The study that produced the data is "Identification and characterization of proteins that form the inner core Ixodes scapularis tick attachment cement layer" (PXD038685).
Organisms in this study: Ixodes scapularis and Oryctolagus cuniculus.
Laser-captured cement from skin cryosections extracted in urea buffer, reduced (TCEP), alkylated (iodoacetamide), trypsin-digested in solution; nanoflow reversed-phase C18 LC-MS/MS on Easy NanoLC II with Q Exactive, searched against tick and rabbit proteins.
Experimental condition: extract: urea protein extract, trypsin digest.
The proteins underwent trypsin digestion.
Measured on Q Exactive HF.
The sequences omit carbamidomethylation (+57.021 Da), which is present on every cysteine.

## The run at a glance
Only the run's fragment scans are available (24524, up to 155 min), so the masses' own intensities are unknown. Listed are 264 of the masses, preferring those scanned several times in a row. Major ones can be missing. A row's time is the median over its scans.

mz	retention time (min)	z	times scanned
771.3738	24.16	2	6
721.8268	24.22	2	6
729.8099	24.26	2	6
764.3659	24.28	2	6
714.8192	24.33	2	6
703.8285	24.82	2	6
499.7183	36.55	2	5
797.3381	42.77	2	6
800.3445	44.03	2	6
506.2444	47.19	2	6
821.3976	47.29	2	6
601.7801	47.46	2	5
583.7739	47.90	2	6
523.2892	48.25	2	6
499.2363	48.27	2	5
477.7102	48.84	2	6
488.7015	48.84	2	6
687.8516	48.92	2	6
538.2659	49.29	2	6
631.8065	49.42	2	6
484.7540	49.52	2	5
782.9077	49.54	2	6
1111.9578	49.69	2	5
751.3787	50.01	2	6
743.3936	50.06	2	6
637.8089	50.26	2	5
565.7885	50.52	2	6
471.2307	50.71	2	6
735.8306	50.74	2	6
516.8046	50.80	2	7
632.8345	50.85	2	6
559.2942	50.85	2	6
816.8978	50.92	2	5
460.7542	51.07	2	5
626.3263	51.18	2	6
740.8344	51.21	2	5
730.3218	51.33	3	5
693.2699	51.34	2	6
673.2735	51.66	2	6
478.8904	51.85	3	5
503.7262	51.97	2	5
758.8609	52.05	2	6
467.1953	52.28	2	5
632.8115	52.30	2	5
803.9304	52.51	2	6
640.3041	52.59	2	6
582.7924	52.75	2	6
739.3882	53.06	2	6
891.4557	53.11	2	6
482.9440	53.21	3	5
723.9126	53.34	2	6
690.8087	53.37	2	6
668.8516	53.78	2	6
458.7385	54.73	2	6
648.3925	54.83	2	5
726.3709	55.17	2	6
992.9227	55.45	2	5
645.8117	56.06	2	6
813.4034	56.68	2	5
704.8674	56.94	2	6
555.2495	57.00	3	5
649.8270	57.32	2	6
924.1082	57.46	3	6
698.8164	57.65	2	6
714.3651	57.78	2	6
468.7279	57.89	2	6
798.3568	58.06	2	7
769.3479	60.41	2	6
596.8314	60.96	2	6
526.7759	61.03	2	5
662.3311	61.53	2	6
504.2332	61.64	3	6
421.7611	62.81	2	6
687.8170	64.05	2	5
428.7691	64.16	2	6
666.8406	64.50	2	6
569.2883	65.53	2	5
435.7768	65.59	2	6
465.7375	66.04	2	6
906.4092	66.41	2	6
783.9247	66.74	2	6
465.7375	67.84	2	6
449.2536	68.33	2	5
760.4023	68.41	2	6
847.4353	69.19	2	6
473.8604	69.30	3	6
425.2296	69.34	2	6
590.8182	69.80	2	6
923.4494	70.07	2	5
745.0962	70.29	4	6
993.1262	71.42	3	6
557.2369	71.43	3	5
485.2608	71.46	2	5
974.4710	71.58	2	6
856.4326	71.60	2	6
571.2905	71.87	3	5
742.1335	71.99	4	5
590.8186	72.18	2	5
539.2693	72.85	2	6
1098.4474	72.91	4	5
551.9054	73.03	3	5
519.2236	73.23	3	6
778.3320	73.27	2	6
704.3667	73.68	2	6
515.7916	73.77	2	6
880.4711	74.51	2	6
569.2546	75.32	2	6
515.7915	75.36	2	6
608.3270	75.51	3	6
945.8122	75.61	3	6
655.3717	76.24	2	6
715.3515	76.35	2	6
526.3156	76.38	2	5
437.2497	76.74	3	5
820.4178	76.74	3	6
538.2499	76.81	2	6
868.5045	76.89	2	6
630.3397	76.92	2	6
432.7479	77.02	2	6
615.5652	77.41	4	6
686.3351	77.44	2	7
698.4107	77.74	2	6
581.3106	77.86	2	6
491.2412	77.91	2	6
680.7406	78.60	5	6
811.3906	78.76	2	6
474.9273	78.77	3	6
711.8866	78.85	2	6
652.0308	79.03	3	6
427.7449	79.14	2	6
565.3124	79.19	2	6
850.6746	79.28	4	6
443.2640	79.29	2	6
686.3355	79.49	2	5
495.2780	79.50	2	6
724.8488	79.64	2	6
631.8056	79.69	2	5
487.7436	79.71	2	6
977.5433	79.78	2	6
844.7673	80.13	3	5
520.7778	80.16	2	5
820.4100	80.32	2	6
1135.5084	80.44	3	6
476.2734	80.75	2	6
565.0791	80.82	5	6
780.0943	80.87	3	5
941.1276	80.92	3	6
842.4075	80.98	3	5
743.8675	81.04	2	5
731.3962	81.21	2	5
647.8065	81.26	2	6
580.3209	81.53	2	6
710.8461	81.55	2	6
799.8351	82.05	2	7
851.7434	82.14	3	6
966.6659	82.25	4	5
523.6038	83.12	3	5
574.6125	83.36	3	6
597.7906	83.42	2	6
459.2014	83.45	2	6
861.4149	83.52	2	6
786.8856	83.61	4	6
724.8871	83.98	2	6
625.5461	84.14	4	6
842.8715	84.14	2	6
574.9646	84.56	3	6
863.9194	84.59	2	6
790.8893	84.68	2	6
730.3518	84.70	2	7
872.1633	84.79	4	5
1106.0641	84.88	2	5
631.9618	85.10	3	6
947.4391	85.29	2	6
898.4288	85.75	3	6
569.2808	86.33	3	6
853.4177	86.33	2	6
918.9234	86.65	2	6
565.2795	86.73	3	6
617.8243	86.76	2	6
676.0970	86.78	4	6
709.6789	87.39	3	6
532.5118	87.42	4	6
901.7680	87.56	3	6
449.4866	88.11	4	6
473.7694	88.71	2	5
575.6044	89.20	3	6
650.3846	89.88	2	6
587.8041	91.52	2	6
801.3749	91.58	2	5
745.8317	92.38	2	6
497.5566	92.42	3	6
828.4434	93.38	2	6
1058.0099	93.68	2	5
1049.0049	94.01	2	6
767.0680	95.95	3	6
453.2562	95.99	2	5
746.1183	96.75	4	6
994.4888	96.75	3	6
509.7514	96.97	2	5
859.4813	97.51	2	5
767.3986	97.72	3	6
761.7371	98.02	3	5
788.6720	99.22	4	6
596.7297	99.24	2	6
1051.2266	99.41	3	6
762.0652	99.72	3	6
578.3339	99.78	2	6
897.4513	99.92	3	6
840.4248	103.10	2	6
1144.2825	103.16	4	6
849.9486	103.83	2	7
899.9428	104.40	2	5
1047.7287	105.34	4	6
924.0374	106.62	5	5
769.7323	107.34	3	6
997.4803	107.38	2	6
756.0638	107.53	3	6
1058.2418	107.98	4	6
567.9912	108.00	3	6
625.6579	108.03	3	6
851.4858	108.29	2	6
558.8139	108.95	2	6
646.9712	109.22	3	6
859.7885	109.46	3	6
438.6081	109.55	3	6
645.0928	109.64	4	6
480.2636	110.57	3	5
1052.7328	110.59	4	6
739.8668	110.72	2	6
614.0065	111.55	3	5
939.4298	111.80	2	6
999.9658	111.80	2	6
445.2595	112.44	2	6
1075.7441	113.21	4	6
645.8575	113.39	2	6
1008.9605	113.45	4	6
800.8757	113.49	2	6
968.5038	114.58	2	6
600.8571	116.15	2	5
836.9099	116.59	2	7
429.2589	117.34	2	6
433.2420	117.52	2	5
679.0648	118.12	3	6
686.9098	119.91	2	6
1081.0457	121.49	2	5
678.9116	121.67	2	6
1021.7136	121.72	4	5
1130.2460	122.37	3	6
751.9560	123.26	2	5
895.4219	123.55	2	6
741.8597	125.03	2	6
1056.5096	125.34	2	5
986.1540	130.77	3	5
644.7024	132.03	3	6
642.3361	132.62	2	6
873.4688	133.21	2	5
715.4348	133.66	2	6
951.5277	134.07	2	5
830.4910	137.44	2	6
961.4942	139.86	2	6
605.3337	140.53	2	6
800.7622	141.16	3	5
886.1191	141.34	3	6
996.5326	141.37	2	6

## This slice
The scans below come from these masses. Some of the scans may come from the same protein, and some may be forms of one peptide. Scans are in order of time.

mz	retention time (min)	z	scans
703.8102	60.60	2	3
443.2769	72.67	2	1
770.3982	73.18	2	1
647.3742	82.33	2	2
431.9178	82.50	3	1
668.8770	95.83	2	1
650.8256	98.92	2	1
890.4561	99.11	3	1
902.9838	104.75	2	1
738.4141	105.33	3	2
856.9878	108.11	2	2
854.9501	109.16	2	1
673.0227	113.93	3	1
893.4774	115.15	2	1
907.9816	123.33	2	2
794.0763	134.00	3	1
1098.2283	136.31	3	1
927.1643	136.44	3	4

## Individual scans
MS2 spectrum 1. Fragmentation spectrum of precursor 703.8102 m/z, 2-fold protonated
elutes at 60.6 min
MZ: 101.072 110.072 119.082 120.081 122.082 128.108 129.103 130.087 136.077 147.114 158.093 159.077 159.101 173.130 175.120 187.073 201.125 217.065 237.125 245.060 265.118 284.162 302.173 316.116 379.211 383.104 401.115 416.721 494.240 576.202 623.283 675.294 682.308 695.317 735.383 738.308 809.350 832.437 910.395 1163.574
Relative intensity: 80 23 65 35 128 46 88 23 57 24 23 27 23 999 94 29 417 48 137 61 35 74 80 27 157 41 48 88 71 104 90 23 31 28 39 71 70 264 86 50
Annotation: no ion series assigned
Rank 1: not identified

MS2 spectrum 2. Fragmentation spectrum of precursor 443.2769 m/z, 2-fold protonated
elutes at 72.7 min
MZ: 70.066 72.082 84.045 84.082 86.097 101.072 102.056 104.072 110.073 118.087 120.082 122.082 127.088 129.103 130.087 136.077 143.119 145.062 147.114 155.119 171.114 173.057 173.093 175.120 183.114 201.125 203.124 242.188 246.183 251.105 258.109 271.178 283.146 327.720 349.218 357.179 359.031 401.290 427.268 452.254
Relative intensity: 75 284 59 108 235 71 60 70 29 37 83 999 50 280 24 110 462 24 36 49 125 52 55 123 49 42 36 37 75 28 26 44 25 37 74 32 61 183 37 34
Annotation: no ion series assigned
Rank 1: none found

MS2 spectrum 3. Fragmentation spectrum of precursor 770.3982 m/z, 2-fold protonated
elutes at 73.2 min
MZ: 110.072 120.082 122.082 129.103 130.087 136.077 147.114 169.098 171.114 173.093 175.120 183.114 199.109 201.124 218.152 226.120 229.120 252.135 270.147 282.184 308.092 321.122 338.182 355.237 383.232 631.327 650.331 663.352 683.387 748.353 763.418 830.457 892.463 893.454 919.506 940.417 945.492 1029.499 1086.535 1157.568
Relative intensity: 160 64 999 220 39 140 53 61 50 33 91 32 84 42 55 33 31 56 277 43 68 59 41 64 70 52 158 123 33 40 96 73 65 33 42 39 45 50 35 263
Annotation: 147.114 -> y1, 218.152 -> y2, 683.387 -> y6, 830.457 -> y7, 945.492 -> y8, 1157.568 -> y10, 199.109 -> b2, 270.147 -> b3, 383.232 -> b4, 129.103 -> y1-H2O, 130.087 -> y1-NH3, 201.124 -> y2-NH3, 252.135 -> b3-H2O, 171.114 -> a2, 355.237 -> a4, 282.184 -> int(PAL), 120.082 -> imm(F)
Rank 1: TPALPDDFPRPDAK
Match probability: 99%
Next best: nothing close
Protein: NADH dehydrogenase [ubiquinone] 1 alpha subcomplex subunit 8 (8043186, B7QLT1)

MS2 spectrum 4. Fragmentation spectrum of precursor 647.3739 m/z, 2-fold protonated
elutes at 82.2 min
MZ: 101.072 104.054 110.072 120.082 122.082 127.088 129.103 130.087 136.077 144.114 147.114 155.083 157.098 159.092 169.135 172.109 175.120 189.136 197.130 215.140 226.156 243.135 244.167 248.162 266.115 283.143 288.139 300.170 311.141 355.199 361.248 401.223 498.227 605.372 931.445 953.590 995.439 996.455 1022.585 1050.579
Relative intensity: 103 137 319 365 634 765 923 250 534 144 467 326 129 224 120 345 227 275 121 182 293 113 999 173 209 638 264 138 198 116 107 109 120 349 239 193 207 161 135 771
Annotation: 147.114 -> y1, 244.167 -> y2, 953.590 -> y8, 155.083 -> b2, 1050.579 -> b9, 129.103 -> y1-H2O, 130.087 -> y1-NH3, 226.156 -> y2-H2O, 355.199 -> y3-H2O, 127.088 -> a2, 1022.585 -> a9, 401.223 -> int(WTL), 159.092 -> imm(W)
Rank 1: GPWTLRPLEPK
Match probability: 90%
Next best: nothing close
Protein: Transketolase (A0A4D5RYF5)

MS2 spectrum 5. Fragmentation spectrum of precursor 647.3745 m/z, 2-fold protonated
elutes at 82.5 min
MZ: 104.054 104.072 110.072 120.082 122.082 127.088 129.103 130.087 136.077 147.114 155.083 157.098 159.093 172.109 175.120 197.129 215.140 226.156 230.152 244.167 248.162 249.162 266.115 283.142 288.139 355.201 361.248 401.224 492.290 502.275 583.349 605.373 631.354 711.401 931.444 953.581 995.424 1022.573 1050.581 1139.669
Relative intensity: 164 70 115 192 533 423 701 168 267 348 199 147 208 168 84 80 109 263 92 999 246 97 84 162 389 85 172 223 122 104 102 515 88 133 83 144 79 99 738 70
The same precursor as scan 4 and at about the same time. Shared peaks include that scan's b2, b9, y1, y2 and y8.
Annotation: 147.114 -> y1, 244.167 -> y2, 583.349 -> y5, 953.581 -> y8, 1139.669 -> y9, 155.083 -> b2, 711.401 -> b6, 1050.581 -> b9, 129.103 -> y1-H2O, 130.087 -> y1-NH3, 226.156 -> y2-H2O, 355.201 -> y3-H2O, 127.088 -> a2, 401.224 -> int(WTL), 159.093 -> imm(W)
Rank 1: GPWTLRPLEPK
Match probability: 99%
Next best: nothing close
Protein: Transketolase (A0A4D5RYF5)

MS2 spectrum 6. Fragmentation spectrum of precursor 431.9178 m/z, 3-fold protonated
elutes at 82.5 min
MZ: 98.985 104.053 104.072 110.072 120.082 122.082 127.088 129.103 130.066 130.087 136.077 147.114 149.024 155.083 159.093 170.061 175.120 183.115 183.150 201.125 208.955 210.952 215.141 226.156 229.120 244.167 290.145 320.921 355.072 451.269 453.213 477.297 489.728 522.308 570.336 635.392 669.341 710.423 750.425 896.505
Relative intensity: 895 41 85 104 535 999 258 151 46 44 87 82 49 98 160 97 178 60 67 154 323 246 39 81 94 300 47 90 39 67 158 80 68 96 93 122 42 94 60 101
Same neutral mass as scan 4, at another charge and at about the same time. Recurring here: that scan's b2, y1 and y2.
Annotation: 147.114 -> y1, 244.167 -> y2, 477.297 -> y8++, 570.336 -> y9++, 155.083 -> b2, 129.103 -> y1-H2O, 130.087 -> y1-NH3, 226.156 -> y2-H2O, 127.088 -> a2, 159.093 -> imm(W)
Rank 1: GPWTLRPLEPK
Match probability: 90%
Next best: nothing close
Protein: Transketolase (A0A4D5RYF5)

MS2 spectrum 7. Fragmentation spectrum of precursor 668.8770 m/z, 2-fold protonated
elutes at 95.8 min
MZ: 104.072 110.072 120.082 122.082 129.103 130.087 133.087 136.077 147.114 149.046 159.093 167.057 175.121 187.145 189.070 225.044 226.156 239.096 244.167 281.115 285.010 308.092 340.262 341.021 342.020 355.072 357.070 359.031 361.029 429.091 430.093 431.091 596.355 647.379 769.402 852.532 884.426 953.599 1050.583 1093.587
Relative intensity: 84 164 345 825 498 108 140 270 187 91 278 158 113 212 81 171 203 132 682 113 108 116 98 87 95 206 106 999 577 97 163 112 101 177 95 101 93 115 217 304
Annotation: 147.114 -> y1, 244.167 -> y2, 852.532 -> y7, 1093.587 -> b9, 129.103 -> y1-H2O, 130.087 -> y1-NH3, 226.156 -> y2-H2O, 159.093 -> imm(W)
Rank 1: [Carbamyl]-GPWTLRPLEPK
Match probability: 40%
Next best: nothing close
Protein: Transketolase (A0A4D5RYF5), if the peptide is right

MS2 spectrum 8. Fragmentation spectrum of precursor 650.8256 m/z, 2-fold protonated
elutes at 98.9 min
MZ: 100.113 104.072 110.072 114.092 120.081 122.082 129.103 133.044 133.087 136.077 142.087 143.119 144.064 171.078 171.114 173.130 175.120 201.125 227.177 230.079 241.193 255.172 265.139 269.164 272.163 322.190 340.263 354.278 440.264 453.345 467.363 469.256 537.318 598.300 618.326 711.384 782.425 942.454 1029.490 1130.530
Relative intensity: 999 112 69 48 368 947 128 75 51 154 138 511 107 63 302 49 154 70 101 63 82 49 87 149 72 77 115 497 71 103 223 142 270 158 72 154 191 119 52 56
Annotation: 175.120 -> y1, 322.190 -> y2, 469.256 -> y3, 598.300 -> y4, 711.384 -> y5, 782.425 -> y6, 942.454 -> y7, 1029.490 -> y8, 1130.530 -> y9, 171.114 -> b2, 272.163 -> b3, 143.119 -> a2, 120.081 -> imm(F), 133.044 -> imm(C(cam))
Rank 1: AVTSCALEFFR
Match probability: 99%
Next best: nothing close
Protein: NADH dehydrogenase [ubiquinone] 1 alpha subcomplex subunit 8 (8043186, B7QLT1)

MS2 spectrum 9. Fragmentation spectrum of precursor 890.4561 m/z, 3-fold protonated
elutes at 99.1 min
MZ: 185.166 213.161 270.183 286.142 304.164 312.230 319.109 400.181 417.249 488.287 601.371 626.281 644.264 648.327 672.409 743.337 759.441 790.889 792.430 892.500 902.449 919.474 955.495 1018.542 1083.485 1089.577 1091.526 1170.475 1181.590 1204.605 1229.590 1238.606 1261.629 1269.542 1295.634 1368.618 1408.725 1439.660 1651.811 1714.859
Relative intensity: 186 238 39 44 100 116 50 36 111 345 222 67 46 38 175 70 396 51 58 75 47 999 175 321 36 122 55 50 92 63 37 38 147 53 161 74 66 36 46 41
Annotation: 304.164 -> y2, 417.249 -> y3, 488.287 -> y4, 601.371 -> y5, 672.409 -> y6, 759.441 -> y7, 919.474 -> y8, 1018.542 -> y9, 1089.577 -> y10, 1204.605 -> y11, 1261.629 -> y12, 1714.859 -> y17, 213.161 -> b2, 312.230 -> b3, 792.430 -> b7, 955.495 -> b8, 1181.590 -> b10, 1238.606 -> b11, 1295.634 -> b12, 648.327 -> b12++, 1408.725 -> b13, 790.889 -> b15++, 1651.811 -> b16, 1091.526 -> b21++, 902.449 -> y8-NH3, 185.166 -> a2, 286.142 -> int(LGD), 319.109 -> int(CSA)
Rank 1: IVVVEDHYPEGGLGDAVCSAIALER
Match probability: 99%
Next best: nothing close
Protein: a variant or close relative of Transketolase (A0A4D5RYF5)

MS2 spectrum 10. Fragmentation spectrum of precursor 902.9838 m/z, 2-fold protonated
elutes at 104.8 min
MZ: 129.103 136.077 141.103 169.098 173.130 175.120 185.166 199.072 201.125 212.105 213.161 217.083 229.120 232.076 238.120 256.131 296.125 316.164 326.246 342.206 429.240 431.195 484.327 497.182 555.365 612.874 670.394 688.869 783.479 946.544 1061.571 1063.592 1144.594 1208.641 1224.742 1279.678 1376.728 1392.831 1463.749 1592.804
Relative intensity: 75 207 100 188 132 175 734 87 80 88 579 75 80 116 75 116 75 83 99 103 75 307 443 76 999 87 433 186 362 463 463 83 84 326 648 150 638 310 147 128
Annotation: 175.120 -> y1, 484.327 -> y4, 555.365 -> y5, 670.394 -> y6, 783.479 -> y7, 946.544 -> y8, 1061.571 -> y9, 1208.641 -> y10, 1279.678 -> y11, 1376.728 -> y12, 688.869 -> y12++, 1592.804 -> y14, 213.161 -> b2, 342.206 -> b3, 429.240 -> b4, 185.166 -> a2, 141.103 -> int(PA-CO), 169.098 -> int(PA), 199.072 -> int(ES-H2O), 201.125 -> int(VE-CO), 217.083 -> int(ES), 229.120 -> int(VE), 238.120 -> int(SPA-H2O), 256.131 -> int(SPA), 431.195 -> int(PAFD), 136.077 -> imm(Y)
Rank 1: IVESPAFDYLDAPVIR
Match probability: 99%
Next best: nothing close
Protein: Pyruvate dehydrogenase E1 component subunit beta (8033622, B7PZE3)

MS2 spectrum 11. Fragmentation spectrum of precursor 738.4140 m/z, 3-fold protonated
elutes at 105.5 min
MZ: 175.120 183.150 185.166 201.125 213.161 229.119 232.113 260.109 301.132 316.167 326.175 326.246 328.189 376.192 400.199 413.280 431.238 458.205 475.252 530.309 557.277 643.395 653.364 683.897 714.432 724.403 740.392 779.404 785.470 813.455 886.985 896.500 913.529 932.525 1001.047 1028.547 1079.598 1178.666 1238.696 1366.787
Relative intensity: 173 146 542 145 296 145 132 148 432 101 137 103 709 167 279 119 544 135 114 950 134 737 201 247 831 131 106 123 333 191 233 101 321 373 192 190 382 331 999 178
Annotation: 175.120 -> y1, 431.238 -> y4, 530.309 -> y5, 643.395 -> y6, 714.432 -> y7, 785.470 -> y8, 913.529 -> y9, 1028.547 -> y10, 1238.696 -> y12, 1366.787 -> y13, 683.897 -> y13++, 813.455 -> y15++, 886.985 -> y16++, 1001.047 -> y18++, 213.161 -> b2, 328.189 -> b3, 896.500 -> y9-NH3, 185.166 -> a2, 201.125 -> int(LD-CO), 229.119 -> int(LD), 232.113 -> int(CV-CO), 260.109 -> int(CV), 326.175 -> int(PID), 376.192 -> int(DLF)
Rank 1: VLDLFCVKPIDQAAIVANAR
Match probability: 99%
Next best: nothing close
Protein: Transketolase (A0A4D5RYF5)

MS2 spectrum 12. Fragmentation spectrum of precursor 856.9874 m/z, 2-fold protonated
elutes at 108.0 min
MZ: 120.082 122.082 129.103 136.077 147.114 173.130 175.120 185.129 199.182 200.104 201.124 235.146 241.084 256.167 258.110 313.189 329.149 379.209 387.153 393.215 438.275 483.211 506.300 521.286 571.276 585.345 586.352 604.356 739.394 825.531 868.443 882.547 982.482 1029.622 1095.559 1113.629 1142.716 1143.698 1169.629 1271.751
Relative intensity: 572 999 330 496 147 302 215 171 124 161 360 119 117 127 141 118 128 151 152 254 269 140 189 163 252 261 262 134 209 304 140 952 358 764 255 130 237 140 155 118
Annotation: 147.114 -> y1, 825.531 -> y7, 882.547 -> y8, 1029.622 -> y9, 1271.751 -> y11, 185.129 -> b2, 313.189 -> b3, 571.276 -> b5, 129.103 -> y1-H2O, 329.149 -> int(AQE), 387.153 -> int(QEE), 120.082 -> imm(F)
Rank 1: IAQEEIFGPVQQILK
Match probability: 99%
Next best: nothing close
Protein: Putative aldehyde dehydrogenase (A0A4D5RN95)

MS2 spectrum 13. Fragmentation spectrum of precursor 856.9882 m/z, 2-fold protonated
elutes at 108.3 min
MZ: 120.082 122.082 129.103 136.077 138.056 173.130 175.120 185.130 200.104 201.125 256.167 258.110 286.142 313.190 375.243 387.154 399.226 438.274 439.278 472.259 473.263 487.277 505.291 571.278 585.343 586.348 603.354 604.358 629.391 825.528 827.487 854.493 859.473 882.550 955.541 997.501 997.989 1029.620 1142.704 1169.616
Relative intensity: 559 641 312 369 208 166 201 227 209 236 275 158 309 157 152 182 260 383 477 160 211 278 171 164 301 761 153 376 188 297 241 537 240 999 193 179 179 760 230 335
Same precursor as scan 12 and at about the same time. The peaks in common include that scan's b2, b3, b5, y7, y8 and y9.
Annotation: 825.528 -> y7, 882.550 -> y8, 1029.620 -> y9, 1142.704 -> y10, 185.130 -> b2, 313.190 -> b3, 571.278 -> b5, 129.103 -> y1-H2O, 387.154 -> int(QEE), 120.082 -> imm(F)
Rank 1: IAQEEIFGPVQQILK
Match probability: 99%
Next best: nothing close
Protein: Putative aldehyde dehydrogenase (A0A4D5RN95)

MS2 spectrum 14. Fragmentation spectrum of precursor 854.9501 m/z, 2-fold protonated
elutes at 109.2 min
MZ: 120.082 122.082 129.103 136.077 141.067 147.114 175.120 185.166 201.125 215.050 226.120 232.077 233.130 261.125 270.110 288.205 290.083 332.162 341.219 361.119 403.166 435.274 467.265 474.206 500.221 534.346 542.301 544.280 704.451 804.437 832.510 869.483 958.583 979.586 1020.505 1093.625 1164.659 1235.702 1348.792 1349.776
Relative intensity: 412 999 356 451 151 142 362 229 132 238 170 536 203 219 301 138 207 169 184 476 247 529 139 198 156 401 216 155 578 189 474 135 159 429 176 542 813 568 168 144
Annotation: 175.120 -> y1, 288.205 -> y2, 435.274 -> y3, 534.346 -> y4, 704.451 -> y6, 832.510 -> y7, 979.586 -> y8, 1093.625 -> y9, 1164.659 -> y10, 1235.702 -> y11, 1348.792 -> y12, 232.077 -> b2, 361.119 -> b3, 474.206 -> b4, 290.083 -> int(CE), 403.166 -> int(CEL), 120.082 -> imm(F)
Rank 1: ACELAANFQGIVFIR
Match probability: 99%
Next best: nothing close
Protein: Transketolase (A0A4D5RYF5)

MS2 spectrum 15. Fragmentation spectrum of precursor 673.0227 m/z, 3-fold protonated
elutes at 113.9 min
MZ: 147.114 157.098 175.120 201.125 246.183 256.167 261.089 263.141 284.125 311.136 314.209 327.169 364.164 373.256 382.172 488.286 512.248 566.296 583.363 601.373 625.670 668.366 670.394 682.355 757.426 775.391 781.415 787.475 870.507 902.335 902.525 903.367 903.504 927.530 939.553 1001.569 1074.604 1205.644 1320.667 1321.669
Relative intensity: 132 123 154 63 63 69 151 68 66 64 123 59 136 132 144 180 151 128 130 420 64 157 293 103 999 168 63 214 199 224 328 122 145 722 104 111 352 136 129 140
Annotation: 147.114 -> y1, 246.183 -> y2, 583.363 -> y5, 670.394 -> y6, 757.426 -> y7, 870.507 -> y8, 927.530 -> y9, 1074.604 -> y10, 1205.644 -> y11, 1320.667 -> y12, 311.136 -> b4-H2O, 382.172 -> b5-H2O, 566.296 -> b7-H2O, 201.125 -> int(IS), 256.167 -> int(AAL), 327.169 -> int(PSAA), 1321.669 -> y12 isotope
Rank 1: SGPSAALLDMFGISSSHIVK
Match probability: 99%
Next best: nothing close
Protein: Transketolase (A0A4D5RYF5)

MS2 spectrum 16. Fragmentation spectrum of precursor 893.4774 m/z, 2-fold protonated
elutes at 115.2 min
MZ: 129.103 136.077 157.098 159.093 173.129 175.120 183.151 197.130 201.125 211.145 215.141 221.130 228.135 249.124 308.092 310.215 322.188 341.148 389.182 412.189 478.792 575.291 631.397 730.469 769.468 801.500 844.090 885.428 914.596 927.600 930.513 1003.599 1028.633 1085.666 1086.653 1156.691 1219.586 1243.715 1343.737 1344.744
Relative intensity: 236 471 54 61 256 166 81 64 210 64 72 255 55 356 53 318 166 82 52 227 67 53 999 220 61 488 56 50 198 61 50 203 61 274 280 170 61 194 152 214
Annotation: 175.120 -> y1, 322.188 -> y2, 631.397 -> y5, 730.469 -> y6, 801.500 -> y7, 914.596 -> y8, 1028.633 -> y9, 1085.666 -> y10, 1156.691 -> y11, 1243.715 -> y12, 249.124 -> b2, 412.189 -> b3, 221.130 -> a2, 183.151 -> int(PI-CO), 197.130 -> int(VP), 211.145 -> int(PI), 228.135 -> int(NI), 310.215 -> int(VPI), 136.077 -> imm(Y)
Rank 1: TFYMSAGNIAVPIVFR
Match probability: 99%
Next best: nothing close
Protein: Pyruvate dehydrogenase E1 component subunit beta (8033622, B7PZE3)

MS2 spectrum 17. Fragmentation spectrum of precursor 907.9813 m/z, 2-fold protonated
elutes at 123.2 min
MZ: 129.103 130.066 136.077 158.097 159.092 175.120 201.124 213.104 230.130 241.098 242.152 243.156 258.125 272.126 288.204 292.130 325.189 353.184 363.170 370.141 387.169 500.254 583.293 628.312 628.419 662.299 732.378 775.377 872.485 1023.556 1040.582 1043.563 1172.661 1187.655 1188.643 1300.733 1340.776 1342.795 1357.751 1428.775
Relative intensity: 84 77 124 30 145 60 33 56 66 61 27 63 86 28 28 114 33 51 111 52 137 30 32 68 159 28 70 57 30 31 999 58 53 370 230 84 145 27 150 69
Annotation: 175.120 -> y1, 288.204 -> y2, 628.419 -> y5, 872.485 -> y7, 1040.582 -> y9, 1187.655 -> y10, 1300.733 -> y11, 1357.751 -> y12, 1428.775 -> y13, 258.125 -> b2, 387.169 -> b3, 628.312 -> b6, 775.377 -> b7, 1023.556 -> y9-NH3, 230.130 -> a2, 242.152 -> int(AGL), 272.126 -> int(AEA), 159.092 -> imm(W)
Rank 1: WAEAGLFPAEDLLNLR
Match probability: 99%
Next best: nothing close
Protein: Transketolase (A0A4D5RYF5)

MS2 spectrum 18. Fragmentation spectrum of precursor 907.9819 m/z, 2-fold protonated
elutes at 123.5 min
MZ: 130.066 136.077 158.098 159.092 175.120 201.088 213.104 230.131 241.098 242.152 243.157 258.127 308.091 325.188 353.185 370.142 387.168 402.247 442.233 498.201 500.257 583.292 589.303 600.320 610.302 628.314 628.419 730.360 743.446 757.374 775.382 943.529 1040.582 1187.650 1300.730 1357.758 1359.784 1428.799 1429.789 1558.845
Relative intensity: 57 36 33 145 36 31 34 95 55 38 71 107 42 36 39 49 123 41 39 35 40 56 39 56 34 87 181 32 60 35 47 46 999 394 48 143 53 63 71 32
Same precursor as scan 17 and at about the same time. The peaks in common include scan 17's b7, y1, y5, y9, y10, y11, y12 and y13.
Annotation: 175.120 -> y1, 402.247 -> y3, 628.419 -> y5, 743.446 -> y6, 943.529 -> y8, 1040.582 -> y9, 1187.650 -> y10, 1300.730 -> y11, 1357.758 -> y12, 1428.799 -> y13, 258.127 -> b2, 387.168 -> b3, 628.314 -> b6, 775.382 -> b7, 610.302 -> b6-H2O, 757.374 -> b7-H2O, 230.131 -> a2, 600.320 -> a6, 201.088 -> int(AE), 242.152 -> int(AGL), 159.092 -> imm(W)
Rank 1: WAEAGLFPAEDLLNLR
Match probability: 99%
Next best: nothing close
Protein: Transketolase (A0A4D5RYF5)

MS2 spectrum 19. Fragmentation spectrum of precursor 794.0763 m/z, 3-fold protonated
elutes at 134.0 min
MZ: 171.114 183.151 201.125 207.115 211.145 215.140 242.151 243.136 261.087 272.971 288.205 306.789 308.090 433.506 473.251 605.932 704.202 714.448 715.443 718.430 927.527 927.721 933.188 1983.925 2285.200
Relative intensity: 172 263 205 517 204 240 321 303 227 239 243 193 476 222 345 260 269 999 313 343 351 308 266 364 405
Annotation: no ion series assigned
Rank 1: unassigned

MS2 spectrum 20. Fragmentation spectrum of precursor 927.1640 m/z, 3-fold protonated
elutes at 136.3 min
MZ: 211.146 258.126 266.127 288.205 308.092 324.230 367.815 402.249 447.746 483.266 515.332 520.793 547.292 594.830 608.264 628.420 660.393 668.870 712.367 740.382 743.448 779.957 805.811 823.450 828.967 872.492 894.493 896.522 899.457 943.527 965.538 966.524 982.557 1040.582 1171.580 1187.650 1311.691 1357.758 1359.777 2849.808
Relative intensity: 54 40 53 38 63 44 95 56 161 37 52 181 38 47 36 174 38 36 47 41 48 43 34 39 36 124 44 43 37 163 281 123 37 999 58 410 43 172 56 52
Compared with scan 18, this peptide measures about 964.52 Da heavier. Shared peaks include scan 18's y3, y5, y6, y8, y9, y10 and y12.
Annotation: 288.205 -> y2, 402.249 -> y3, 515.332 -> y4, 628.420 -> y5, 743.448 -> y6, 872.492 -> y7, 943.527 -> y8, 1040.582 -> y9, 520.793 -> y9++, 1187.650 -> y10, 1357.758 -> y12, 266.127 -> b3, 660.393 -> b7, 823.450 -> b8, 894.493 -> b9, 447.746 -> b9++, 965.538 -> b10, 483.266 -> b10++, 740.382 -> b15++, 899.457 -> y16-NH3++, 211.146 -> int(PI), 258.126 -> int(AW), 324.230 -> int(PIL)
Rank 1: GHAAPILYAAWAEAGLFPAEDLLNLR
Match probability: 99%
Next best: nothing close
Protein: Transketolase (A0A4D5RYF5)

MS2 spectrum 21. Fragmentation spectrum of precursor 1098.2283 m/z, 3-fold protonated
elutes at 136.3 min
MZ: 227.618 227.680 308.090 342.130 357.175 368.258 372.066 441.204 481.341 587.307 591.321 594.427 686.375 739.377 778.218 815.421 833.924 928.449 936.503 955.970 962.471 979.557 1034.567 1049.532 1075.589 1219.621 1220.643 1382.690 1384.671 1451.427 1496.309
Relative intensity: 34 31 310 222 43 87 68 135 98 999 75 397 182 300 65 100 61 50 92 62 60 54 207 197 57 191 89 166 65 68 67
Annotation: 587.307 -> y5, 686.375 -> y6, 815.421 -> y7, 962.471 -> y8, 1049.532 -> y9, 1219.621 -> y11, 1382.690 -> y12, 739.377 -> b7, 1034.567 -> b10, 591.321 -> b11++, 833.924 -> b15++, 342.130 -> int(PDE)
Rank 1: AAIRDPDPVVFLENELMYGISFEVPDEVK
Match probability: 90%
Next best: nothing close
Protein: Pyruvate dehydrogenase E1 component subunit beta (8033622, B7PZE3)

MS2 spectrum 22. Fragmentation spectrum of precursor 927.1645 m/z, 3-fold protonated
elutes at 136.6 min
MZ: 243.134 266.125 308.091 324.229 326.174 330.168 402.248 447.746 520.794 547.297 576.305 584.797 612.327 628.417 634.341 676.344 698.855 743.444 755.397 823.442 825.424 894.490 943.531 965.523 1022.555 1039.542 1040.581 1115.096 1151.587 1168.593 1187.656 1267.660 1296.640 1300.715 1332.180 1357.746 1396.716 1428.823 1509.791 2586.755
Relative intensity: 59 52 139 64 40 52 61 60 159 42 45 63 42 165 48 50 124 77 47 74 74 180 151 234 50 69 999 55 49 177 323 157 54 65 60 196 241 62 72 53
The same precursor as scan 20 and at about the same time. The peaks in common include that scan's y3, y5, y6, y8, y9, y9++, y10 and y12.
Annotation: 402.248 -> y3, 628.417 -> y5, 743.444 -> y6, 943.531 -> y8, 1040.581 -> y9, 520.794 -> y9++, 1187.656 -> y10, 1300.715 -> y11, 1357.746 -> y12, 266.125 -> b3, 547.297 -> b6, 823.442 -> b8, 894.490 -> b9, 447.746 -> b9++, 965.523 -> b10, 1151.587 -> b11, 576.305 -> b11++, 676.344 -> b13++, 1022.555 -> y9-H2O, 324.229 -> int(PIL)
Rank 1: GHAAPILYAAWAEAGLFPAEDLLNLR
Match probability: 99%
Next best: nothing close
Protein: Transketolase (A0A4D5RYF5)

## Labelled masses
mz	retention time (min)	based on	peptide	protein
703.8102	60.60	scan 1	unknown	-
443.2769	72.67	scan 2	unknown	-
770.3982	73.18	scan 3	TPALPDDFPRPDAK	NADH dehydrogenase [ubiquinone] 1 alpha subcomplex subunit 8 (B7QLT1)
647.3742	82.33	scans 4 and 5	GPWTLRPLEPK	Transketolase (A0A4D5RYF5)
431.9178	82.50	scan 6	GPWTLRPLEPK	Transketolase (A0A4D5RYF5)
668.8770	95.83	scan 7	[Carbamyl]-GPWTLRPLEPK (only a guess)	Transketolase (A0A4D5RYF5), if the peptide is right
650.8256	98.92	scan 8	AVTSCALEFFR	NADH dehydrogenase [ubiquinone] 1 alpha subcomplex subunit 8 (B7QLT1)
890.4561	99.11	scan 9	IVVVEDHYPEGGLGDAVCSAIALER	a variant or close relative of Transketolase (A0A4D5RYF5)
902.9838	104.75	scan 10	IVESPAFDYLDAPVIR	Pyruvate dehydrogenase E1 component subunit beta (B7PZE3)
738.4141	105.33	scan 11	VLDLFCVKPIDQAAIVANAR	Transketolase (A0A4D5RYF5)
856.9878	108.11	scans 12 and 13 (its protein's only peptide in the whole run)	IAQEEIFGPVQQILK	Putative aldehyde dehydrogenase (A0A4D5RN95) (rests on one peptide)
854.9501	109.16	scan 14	ACELAANFQGIVFIR	Transketolase (A0A4D5RYF5)
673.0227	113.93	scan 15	SGPSAALLDMFGISSSHIVK	Transketolase (A0A4D5RYF5)
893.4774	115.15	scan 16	TFYMSAGNIAVPIVFR	Pyruvate dehydrogenase E1 component subunit beta (B7PZE3)
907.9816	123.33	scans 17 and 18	WAEAGLFPAEDLLNLR	Transketolase (A0A4D5RYF5)
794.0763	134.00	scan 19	unknown	-
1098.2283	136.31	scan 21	AAIRDPDPVVFLENELMYGISFEVPDEVK	Pyruvate dehydrogenase E1 component subunit beta (B7PZE3)
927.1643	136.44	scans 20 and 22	GHAAPILYAAWAEAGLFPAEDLLNLR	Transketolase (A0A4D5RYF5)

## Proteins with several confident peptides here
- Scans 3 and 8: 2 peptides of NADH dehydrogenase [ubiquinone] 1 alpha subcomplex subunit 8 (8043186, B7QLT1). These scans cover residues 64-74 and 153-166 of its 175 residues.
- Scans 4, 5, 6, 9, 11, 14, 15, 17, 18, 20 and 22: 7 peptides of Transketolase (A0A4D5RYF5) or of its close relatives. Scan 7 may belong here too.
- Scans 10, 16 and 21: 3 peptides of Pyruvate dehydrogenase E1 component subunit beta (8033622, B7PZE3). These scans cover residues 135-150, 194-222 and 314-329 of its 366 residues.